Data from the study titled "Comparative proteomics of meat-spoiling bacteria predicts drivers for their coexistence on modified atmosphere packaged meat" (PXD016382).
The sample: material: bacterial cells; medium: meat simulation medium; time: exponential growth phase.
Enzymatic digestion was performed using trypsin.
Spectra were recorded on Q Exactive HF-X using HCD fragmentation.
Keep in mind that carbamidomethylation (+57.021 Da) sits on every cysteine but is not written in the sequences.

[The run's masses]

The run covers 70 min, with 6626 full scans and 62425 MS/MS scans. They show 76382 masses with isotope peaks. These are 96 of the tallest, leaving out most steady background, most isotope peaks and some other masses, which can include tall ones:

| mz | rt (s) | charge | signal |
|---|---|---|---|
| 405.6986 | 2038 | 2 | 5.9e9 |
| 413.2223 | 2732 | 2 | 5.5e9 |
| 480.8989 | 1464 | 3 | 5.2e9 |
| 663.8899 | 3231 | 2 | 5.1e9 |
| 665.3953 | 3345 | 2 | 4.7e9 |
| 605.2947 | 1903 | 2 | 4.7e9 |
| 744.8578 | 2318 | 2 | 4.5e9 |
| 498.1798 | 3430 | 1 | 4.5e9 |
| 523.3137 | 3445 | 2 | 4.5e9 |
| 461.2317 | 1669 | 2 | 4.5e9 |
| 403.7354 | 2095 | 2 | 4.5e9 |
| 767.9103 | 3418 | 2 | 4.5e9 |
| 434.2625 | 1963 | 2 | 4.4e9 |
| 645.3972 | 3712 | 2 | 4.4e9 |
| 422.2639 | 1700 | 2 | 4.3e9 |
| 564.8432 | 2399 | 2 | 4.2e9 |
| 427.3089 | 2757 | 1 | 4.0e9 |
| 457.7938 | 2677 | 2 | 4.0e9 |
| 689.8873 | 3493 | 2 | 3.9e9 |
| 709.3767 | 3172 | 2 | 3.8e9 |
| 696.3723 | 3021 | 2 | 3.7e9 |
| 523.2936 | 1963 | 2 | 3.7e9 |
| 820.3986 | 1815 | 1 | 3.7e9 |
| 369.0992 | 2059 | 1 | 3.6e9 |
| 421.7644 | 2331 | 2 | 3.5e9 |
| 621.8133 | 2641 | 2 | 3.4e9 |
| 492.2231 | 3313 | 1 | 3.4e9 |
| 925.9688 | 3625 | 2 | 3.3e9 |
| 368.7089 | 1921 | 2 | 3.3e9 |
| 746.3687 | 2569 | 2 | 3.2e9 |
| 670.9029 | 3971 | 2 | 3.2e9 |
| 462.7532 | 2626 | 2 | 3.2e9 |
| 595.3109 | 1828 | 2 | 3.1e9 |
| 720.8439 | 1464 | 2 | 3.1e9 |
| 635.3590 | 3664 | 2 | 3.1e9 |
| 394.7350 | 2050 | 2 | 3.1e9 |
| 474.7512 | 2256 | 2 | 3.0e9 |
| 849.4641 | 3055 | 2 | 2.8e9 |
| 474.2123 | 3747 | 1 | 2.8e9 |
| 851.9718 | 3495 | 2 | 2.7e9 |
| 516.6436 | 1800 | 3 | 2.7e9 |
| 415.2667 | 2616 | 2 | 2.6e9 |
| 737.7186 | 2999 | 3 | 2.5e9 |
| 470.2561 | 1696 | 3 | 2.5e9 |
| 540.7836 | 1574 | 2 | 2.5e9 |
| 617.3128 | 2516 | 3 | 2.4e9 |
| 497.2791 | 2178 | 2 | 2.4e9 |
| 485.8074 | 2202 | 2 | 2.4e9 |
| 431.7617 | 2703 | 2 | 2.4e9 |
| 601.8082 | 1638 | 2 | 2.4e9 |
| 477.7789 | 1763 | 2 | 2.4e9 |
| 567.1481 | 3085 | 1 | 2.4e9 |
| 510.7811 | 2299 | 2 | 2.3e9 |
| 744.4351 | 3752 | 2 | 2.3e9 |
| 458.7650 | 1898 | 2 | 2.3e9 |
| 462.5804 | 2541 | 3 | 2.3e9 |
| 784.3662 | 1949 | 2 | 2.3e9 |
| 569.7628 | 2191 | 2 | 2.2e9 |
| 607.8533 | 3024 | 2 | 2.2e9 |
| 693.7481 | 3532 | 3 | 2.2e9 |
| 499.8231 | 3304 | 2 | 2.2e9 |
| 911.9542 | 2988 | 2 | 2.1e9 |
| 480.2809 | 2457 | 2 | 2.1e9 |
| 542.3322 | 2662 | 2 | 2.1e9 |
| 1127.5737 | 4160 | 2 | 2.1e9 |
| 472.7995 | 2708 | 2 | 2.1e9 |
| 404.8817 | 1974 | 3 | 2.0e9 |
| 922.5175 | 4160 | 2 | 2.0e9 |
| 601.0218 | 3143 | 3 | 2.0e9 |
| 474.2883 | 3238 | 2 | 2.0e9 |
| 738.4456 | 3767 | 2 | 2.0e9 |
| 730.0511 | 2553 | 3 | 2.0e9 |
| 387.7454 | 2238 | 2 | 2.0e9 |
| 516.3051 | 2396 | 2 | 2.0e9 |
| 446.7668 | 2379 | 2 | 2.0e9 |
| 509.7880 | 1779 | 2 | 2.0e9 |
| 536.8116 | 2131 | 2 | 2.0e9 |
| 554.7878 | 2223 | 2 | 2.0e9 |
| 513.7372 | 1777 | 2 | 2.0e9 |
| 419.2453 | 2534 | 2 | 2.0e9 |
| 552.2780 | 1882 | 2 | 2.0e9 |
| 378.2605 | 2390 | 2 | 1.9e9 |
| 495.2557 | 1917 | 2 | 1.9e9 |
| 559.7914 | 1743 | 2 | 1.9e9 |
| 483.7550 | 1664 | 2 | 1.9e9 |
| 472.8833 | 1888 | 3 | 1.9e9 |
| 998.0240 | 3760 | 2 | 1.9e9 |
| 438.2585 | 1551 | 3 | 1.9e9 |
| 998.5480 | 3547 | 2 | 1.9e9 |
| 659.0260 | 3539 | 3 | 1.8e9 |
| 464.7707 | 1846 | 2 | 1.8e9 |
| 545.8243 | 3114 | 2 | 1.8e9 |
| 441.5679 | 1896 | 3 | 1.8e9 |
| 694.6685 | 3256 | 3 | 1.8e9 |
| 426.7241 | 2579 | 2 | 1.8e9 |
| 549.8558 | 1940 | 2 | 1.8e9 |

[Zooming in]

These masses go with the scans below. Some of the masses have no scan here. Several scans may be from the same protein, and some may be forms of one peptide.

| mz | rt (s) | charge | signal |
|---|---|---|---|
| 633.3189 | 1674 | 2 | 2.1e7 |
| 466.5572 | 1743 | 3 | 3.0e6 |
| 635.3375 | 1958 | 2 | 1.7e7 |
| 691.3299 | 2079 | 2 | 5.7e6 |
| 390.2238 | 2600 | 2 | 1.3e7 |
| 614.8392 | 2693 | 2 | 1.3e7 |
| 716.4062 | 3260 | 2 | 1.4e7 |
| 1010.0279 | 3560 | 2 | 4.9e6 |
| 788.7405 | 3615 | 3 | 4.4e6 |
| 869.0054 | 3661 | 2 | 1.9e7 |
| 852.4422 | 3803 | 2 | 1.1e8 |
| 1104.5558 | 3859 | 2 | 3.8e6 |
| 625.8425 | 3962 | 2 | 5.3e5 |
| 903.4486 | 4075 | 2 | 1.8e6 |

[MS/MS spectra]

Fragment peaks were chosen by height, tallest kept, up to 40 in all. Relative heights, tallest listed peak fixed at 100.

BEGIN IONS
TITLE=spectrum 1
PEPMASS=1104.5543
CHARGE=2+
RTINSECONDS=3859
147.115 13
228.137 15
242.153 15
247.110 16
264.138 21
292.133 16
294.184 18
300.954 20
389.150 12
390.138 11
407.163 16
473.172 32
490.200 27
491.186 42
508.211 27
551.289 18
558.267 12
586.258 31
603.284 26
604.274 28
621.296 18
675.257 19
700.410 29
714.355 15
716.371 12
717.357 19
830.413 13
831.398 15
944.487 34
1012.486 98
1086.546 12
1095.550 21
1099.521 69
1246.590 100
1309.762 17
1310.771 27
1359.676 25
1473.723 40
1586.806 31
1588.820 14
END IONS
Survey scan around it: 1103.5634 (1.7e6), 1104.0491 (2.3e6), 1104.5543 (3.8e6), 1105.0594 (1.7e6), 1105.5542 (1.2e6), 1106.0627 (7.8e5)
Putative peptide: QYDTILNIFSPSNYQEFK isolated at M+1
Match confidence: likely
Other candidates: QYDTLLNIFSPSNYQEFK isolated at M+1 (unlikely)
Protein: Methyltransferase domain-containing protein (RAK27_15500, A0AAW9JT87)
Fragments explained for the first candidate:
y1 +K 147.12
y2 +F 294.18
y4 +QE 551.29
y5 +Y 714.36
y8 +PSN 1012.49
y9 +S 1099.52
y10 +F 1246.59
y11 +I 1359.68
y12 +N 1473.72
y13 +L 1586.81
b2 +QY 292.13
b3 +D 407.16
b4 +T 508.21
b5 +I 621.30
b3-18 389.15
b3-17 390.14
b4-18 490.20
b4-17 491.19
b5-18 603.28
b5-17 604.27
b6-18 716.37
b6-17 717.36
b7-18 830.41
b7-17 831.40
b8-17 944.49
a2 264.14
internal LN 228.14

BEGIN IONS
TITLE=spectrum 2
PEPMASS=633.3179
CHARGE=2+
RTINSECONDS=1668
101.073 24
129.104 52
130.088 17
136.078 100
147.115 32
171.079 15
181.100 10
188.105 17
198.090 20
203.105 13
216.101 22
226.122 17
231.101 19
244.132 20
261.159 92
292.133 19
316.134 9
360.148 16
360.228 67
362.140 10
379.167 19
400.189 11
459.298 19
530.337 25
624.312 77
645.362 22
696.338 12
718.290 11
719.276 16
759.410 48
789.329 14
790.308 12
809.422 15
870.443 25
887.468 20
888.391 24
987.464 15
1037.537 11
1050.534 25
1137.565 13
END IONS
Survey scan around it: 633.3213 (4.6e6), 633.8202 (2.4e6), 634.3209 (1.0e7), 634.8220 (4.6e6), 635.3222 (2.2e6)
Putative peptide: QSYQNDAVVNK
Match confidence: confident
Protein: Methyltransferase domain-containing protein (RAK27_15500, A0AAW9JT87)
Peaks accounted for:
y1 +K 147.12
y2 +N 261.16
y3 +V 360.23
y4 +V 459.30
y5 +A 530.34
y6 +D 645.36
y7 +N 759.41
y8 +Q 887.47
y9 +Y 1050.53
y10 +S 1137.57
b2 +QS 216.10
b3 +Y 379.17
y1-18 129.10
y1-17 130.09
y2-17 244.13
y8-17 870.44
b2-18 198.09
b3-17 362.14
b6-18 718.29
b6-17 719.28
b7-18 789.33
b7-17 790.31
b8-18 888.39
b9-18 987.46
a1 101.07
a2 188.11
precursor-18^2 624.31
internal YQ 292.13
internal NDAV 400.19
imm(Y) 136.08

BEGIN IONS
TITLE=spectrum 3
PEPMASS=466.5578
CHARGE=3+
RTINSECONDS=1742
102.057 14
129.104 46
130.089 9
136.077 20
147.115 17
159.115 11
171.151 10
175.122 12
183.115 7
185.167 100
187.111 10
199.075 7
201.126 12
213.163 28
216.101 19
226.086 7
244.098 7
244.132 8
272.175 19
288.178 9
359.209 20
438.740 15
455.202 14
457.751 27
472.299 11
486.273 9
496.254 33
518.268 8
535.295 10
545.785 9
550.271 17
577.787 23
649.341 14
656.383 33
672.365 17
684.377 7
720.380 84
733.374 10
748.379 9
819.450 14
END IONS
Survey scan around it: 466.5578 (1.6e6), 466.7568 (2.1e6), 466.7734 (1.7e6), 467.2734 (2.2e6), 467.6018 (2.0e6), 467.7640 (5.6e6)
Putative peptide: NEYDKEM[Oxidation]LSPR
Match confidence: confident
Protein: Methyltransferase domain-containing protein (RAK27_15500, A0AAW9JT87)
Peaks accounted for:
y1 +R 175.12
y2 +P 272.18
y3 +S 359.21
y4 +L 472.30
y6 +EM[Oxidation] 748.38
y7^2 +K 438.74
y8^2 +D 496.25
y9^2 +Y 577.79
b2 +NE 244.10
y6-64 684.38
y9-64^2 545.79
b2-18 226.09
a2 216.10
internal KEM[Oxidation]L 518.27
imm(E) 102.06
imm(Y) 136.08

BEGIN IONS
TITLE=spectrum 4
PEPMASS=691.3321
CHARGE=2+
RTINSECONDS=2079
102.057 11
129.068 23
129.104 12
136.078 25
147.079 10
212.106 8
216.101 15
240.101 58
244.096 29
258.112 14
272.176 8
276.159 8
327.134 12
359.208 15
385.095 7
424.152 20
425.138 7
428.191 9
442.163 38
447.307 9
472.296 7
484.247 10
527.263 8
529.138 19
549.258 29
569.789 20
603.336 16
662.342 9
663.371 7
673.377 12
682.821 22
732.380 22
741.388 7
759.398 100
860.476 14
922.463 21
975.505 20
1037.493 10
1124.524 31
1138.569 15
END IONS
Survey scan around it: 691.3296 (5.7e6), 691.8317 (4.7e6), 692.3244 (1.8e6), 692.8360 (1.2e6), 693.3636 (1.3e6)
Compared with scan 3, this peptide measures about 16.00 Da lighter. Shared peaks include that scan's b2, y2, y3 and y4. Moved by the same mass, divided by the ion's charge: scan 3's y6 to 732.38, y9^2 to 569.79.
Putative peptide: NEYDKEMLSPR
Match confidence: confident
Protein: Methyltransferase domain-containing protein (RAK27_15500, A0AAW9JT87)
Peaks accounted for:
y2 +PR 272.18
y3 +S 359.21
y4 +L 472.30
y5 +M 603.34
y6 +E 732.38
y7 +K 860.48
y8 +D 975.51
y9 +Y 1138.57
y9^2 569.79
b2 +NE 244.10
a2 216.10
precursor-17^2 682.82
imm(E) 102.06
imm(Y) 136.08
Further peaks fit a co-eluting peptide: EQSDYPLGTDEK (2+), giving b2 258.11, y2 276.16, y5 549.26, y6 662.34, y7 759.40, y8 922.46, y9 1037.49, y10 1124.52

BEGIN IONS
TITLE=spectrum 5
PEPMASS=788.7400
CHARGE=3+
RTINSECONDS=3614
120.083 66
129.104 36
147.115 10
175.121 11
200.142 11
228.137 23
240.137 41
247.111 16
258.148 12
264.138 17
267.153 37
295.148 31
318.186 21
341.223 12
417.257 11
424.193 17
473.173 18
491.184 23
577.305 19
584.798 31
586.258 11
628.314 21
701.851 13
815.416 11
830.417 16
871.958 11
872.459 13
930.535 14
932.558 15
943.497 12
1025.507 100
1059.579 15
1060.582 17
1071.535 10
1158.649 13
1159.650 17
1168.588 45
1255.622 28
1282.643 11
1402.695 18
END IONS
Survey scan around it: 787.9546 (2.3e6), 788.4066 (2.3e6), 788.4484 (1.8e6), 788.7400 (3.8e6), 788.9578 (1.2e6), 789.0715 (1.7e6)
Putative peptide: QYDTILNIFSPSNYQEFKR isolated at M+1
Match confidence: possible
Other candidates: QYDTLLNIFSPSNYQEFKR isolated at M+1 (unlikely)
Protein: Methyltransferase domain-containing protein (RAK27_15500, A0AAW9JT87)
Fragments explained for the first candidate:
y1 +R 175.12
y8 1071.54
y9 +P 1168.59
y9^2 584.80
y10 +S 1255.62
y10^2 628.31
y11 +F 1402.70
y11^2 701.85
y13^2 +NI 815.42
y14^2 +L 871.96
b4-17 491.18
b7-18 830.42
b8-18 943.50
a2 264.14
internal ILN 341.22
imm(F) 120.08
y14^2 M+1 872.46

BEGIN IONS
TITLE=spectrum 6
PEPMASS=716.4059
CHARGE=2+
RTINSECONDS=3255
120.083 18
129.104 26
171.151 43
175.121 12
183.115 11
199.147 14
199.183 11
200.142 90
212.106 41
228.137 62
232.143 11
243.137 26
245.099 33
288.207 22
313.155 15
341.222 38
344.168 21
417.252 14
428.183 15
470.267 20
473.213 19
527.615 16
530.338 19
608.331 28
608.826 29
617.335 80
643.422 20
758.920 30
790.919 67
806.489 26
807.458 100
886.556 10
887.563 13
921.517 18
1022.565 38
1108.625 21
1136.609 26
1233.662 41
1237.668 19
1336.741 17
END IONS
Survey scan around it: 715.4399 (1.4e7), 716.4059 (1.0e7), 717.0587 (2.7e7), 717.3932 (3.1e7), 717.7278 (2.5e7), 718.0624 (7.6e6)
Putative peptide: VVPNTDYLIELR
Match confidence: confident
Protein: Methyltransferase domain-containing protein (RAK27_15500, A0AAW9JT87)
Peaks accounted for:
y1 +R 175.12
y2 +L 288.21
y3 +E 417.25
y4 +I 530.34
y5 +L 643.42
y6 +Y 806.49
y7 +D 921.52
y8 +T 1022.57
y9 +N 1136.61
y10 +P 1233.66
y10^2 617.34
b2 +VV 199.15
y10-18^2 608.33
y10-17^2 608.83
a2 171.15
internal PNT 313.16
internal PNTD 428.18
Further peaks fit a co-eluting peptide: NLIEVPM[Oxidation]VESTIPHEVIGR (3+), giving b2 228.14, y2 232.14, b3 341.22, b4 470.27, y7 807.46, y10 1108.63, y11 1237.67, y12 1336.74

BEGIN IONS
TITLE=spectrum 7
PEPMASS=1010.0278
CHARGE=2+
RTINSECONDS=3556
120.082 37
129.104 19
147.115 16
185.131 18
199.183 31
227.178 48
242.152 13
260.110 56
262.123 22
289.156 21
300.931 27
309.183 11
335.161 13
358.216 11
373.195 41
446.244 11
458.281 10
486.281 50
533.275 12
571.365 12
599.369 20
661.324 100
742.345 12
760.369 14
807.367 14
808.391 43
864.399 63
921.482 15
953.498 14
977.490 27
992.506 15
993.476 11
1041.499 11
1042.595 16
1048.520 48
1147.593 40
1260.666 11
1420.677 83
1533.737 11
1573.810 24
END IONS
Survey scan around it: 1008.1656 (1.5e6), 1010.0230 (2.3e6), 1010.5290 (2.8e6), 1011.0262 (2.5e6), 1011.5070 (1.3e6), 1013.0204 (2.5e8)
Putative peptide: LIMQLPDESALFPNDTSK
Match confidence: confident
Protein: Aminoglycoside 6-adenylyltransferase (RAK27_04375, A0AAW9K2C7)
Peaks accounted for:
y1 +K 147.12
y6 661.32
y7 +F 808.39
y8 +L 921.48
y9 +A 992.51
y13 1420.68
y14 +L 1533.74
b2 +LI 227.18
b3 +M 358.22
b4 +Q 486.28
b5 +L 599.37
y1-18 129.10
a2 199.18
internal AL 185.13
internal QL 242.15
internal MQ 260.11
internal IMQ 373.20
imm(F) 120.08

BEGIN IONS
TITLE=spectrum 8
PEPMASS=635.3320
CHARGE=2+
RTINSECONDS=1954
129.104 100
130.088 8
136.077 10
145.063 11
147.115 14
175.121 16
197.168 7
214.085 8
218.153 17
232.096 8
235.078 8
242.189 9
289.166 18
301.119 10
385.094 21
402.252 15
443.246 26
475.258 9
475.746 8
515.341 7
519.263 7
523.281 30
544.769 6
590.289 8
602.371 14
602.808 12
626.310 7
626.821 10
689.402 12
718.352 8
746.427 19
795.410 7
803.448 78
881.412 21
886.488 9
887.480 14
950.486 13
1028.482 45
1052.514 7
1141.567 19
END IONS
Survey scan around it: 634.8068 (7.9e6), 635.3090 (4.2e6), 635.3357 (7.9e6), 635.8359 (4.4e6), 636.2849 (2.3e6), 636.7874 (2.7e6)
Putative peptide: KLFYQDQEAK
Match confidence: probable
Protein: Methyltransferase domain-containing protein (RAK27_15500, A0AAW9JT87)
Peaks accounted for:
y1 +K 147.12
y2 +A 218.15
y4 +QE 475.26
y5 +D 590.29
y6 +Q 718.35
y7 +Y 881.41
y8 +F 1028.48
y9 +L 1141.57
b2 +KL 242.19
b6 795.41
b8 +QE 1052.51
y1-18 129.10
y1-17 130.09
precursor-17^2 626.82
imm(Y) 136.08

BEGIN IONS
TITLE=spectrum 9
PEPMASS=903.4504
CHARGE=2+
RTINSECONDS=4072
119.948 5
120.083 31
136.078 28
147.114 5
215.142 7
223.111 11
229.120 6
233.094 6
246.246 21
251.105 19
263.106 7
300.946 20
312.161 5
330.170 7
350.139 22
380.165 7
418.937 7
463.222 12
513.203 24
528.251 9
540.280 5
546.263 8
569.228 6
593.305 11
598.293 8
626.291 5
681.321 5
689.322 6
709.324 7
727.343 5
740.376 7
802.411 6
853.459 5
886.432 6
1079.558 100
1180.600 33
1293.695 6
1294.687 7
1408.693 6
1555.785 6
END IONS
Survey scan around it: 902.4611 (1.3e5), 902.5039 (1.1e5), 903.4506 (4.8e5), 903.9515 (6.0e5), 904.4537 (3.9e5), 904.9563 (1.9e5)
Putative peptide: YSFDLTPELFSDLMK
Match confidence: confident
Protein: Methyltransferase domain-containing protein (RAK27_15500, A0AAW9JT87)
Peaks accounted for:
y1 +K 147.11
y5 593.31
y6 +F 740.38
y7 +L 853.46
y9 +PE 1079.56
y9^2 540.28
y10 +T 1180.60
y11 +L 1293.70
y12 +D 1408.69
y13 +F 1555.79
b2 +YS 251.11
b4 +FD 513.20
b5 +L 626.29
b6 +T 727.34
b2-18 233.09
b3-18 380.17
b6-18 709.32
a2 223.11
a5 598.29
internal LT 215.14
internal DL 229.12
internal FD 263.11
internal DLT-18 312.16
internal DLT 330.17
internal SFD 350.14
internal SFDL 463.22
internal PELFSD 689.32
imm(F) 120.08
imm(Y) 136.08

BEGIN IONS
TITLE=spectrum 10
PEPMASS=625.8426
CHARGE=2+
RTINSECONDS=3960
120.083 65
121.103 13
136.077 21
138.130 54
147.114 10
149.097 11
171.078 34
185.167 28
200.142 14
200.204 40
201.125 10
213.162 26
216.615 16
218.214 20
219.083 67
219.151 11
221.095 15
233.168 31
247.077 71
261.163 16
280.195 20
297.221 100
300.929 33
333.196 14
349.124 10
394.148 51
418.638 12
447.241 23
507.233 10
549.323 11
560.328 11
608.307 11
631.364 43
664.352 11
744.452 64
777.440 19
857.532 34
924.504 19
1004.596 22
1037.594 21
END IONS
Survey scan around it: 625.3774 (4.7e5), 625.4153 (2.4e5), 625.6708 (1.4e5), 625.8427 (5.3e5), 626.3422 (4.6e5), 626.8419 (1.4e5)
Putative peptide: DMFLLALNWK
Match confidence: confident
Protein: Aminoglycoside 6-adenylyltransferase (RAK27_04375, A0AAW9K2C7)
Peaks accounted for:
y1 +K 147.11
y2 +W 333.20
y3 +N 447.24
y4 +L 560.33
y5 +A 631.36
y6 +L 744.45
y7 +L 857.53
y8 +F 1004.60
b2 +DM 247.08
b3 +F 394.15
b4 +L 507.23
a2 219.08
internal FL-28 233.17
internal FL 261.16
imm(F) 120.08

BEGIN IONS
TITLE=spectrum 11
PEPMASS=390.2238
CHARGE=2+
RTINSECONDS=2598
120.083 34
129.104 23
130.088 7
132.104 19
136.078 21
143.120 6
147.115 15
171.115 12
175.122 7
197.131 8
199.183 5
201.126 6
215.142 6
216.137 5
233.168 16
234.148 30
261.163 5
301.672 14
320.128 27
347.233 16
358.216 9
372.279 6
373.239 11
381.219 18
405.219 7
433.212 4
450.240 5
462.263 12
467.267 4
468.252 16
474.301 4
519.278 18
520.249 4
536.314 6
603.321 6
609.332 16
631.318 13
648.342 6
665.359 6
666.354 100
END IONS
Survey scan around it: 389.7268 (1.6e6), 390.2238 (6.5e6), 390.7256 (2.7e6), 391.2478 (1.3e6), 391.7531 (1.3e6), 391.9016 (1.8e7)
Putative peptide: IGFDISK
Match confidence: confident
Protein: Methyltransferase domain-containing protein (RAK27_15500, A0AAW9JT87)
Peaks accounted for:
y1 +K 147.12
y2 +S 234.15
y3 +I 347.23
y4 +D 462.26
y5 +F 609.33
y6 +G 666.35
b2 +IG 171.12
b4 +FD 433.21
y1-18 129.10
y1-17 130.09
y2-18 216.14
y6-18 648.34
a2 143.12
a4 405.22
precursor-18^2 381.22
internal IS 201.13
internal GFD 320.13
imm(F) 120.08

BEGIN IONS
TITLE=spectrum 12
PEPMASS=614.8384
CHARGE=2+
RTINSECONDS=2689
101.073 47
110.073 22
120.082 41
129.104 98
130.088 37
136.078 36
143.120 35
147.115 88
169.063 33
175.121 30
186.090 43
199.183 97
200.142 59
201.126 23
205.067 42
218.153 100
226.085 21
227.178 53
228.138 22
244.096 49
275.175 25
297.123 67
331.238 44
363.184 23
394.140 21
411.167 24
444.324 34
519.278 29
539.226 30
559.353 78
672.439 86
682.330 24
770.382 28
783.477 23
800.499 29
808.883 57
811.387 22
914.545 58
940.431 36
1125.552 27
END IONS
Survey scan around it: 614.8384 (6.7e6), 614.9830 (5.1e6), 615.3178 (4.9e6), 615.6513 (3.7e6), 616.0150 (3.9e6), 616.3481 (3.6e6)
Putative peptide: EGQNQLDLLAK
Match confidence: confident
Protein: AI-2E family transporter (RAK27_10045, A0AAW9K5R2)
Peaks accounted for:
y1 +K 147.12
y2 +A 218.15
y3 +L 331.24
y4 +L 444.32
y5 +D 559.35
y6 +L 672.44
y7 +Q 800.50
y8 +N 914.55
y1-18 129.10
y1-17 130.09
y2-18 200.14
y2-17 201.13
y7-17 783.48
b2-18 169.06
b3-18 297.12
b4-18 411.17
b5-18 539.23
internal GQ 186.09
imm(Q) 101.07
Further peaks fit a co-eluting peptide: ILTENFGKEEYGVGMR (3+), giving y1 175.12, b2 227.18, y3 363.18, y5 519.28, y7 811.39, y8 940.43, y10 1125.55

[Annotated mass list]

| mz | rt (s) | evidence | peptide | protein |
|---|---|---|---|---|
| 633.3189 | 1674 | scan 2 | QSYQNDAVVNK | Methyltransferase domain-containing protein (A0AAW9JT87) |
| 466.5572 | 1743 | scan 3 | NEYDKEM[Oxidation]LSPR | Methyltransferase domain-containing protein (A0AAW9JT87) |
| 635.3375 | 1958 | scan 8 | KLFYQDQEAK | Methyltransferase domain-containing protein (A0AAW9JT87) |
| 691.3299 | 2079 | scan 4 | NEYDKEMLSPR | Methyltransferase domain-containing protein (A0AAW9JT87) |
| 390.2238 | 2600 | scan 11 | IGFDISK | Methyltransferase domain-containing protein (A0AAW9JT87) |
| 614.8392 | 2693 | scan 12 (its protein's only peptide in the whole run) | EGQNQLDLLAK | AI-2E family transporter (A0AAW9K5R2) (rests on one peptide) |
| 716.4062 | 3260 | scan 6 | VVPNTDYLIELR | Methyltransferase domain-containing protein (A0AAW9JT87) |
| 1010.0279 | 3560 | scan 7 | LIMQLPDESALFPNDTSK | Aminoglycoside 6-adenylyltransferase (A0AAW9K2C7) |
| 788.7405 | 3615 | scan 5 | QYDTILNIFSPSNYQEFKR isolated at M+1 (I or L uncertain) | Methyltransferase domain-containing protein (A0AAW9JT87) |
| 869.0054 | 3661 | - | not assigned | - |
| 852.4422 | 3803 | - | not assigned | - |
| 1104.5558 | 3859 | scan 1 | QYDTILNIFSPSNYQEFK isolated at M+1 (I or L uncertain) | Methyltransferase domain-containing protein (A0AAW9JT87) |
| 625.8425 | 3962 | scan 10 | DMFLLALNWK | Aminoglycoside 6-adenylyltransferase (A0AAW9K2C7) |
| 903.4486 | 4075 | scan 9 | YSFDLTPELFSDLMK | Methyltransferase domain-containing protein (A0AAW9JT87) |

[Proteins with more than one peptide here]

- Scans 1, 2, 3, 4, 5, 6, 8, 9 and 11: 8 peptides of Methyltransferase domain-containing protein (RAK27_15500, A0AAW9JT87). These scans cover residues 60-70, 124-130, 159-177, 188-220 and 235-249 of its 285 residues.
- Scans 7 and 10: 2 peptides of Aminoglycoside 6-adenylyltransferase (RAK27_04375, A0AAW9K2C7). These scans cover residues 69-86 and 188-197 of its 283 residues.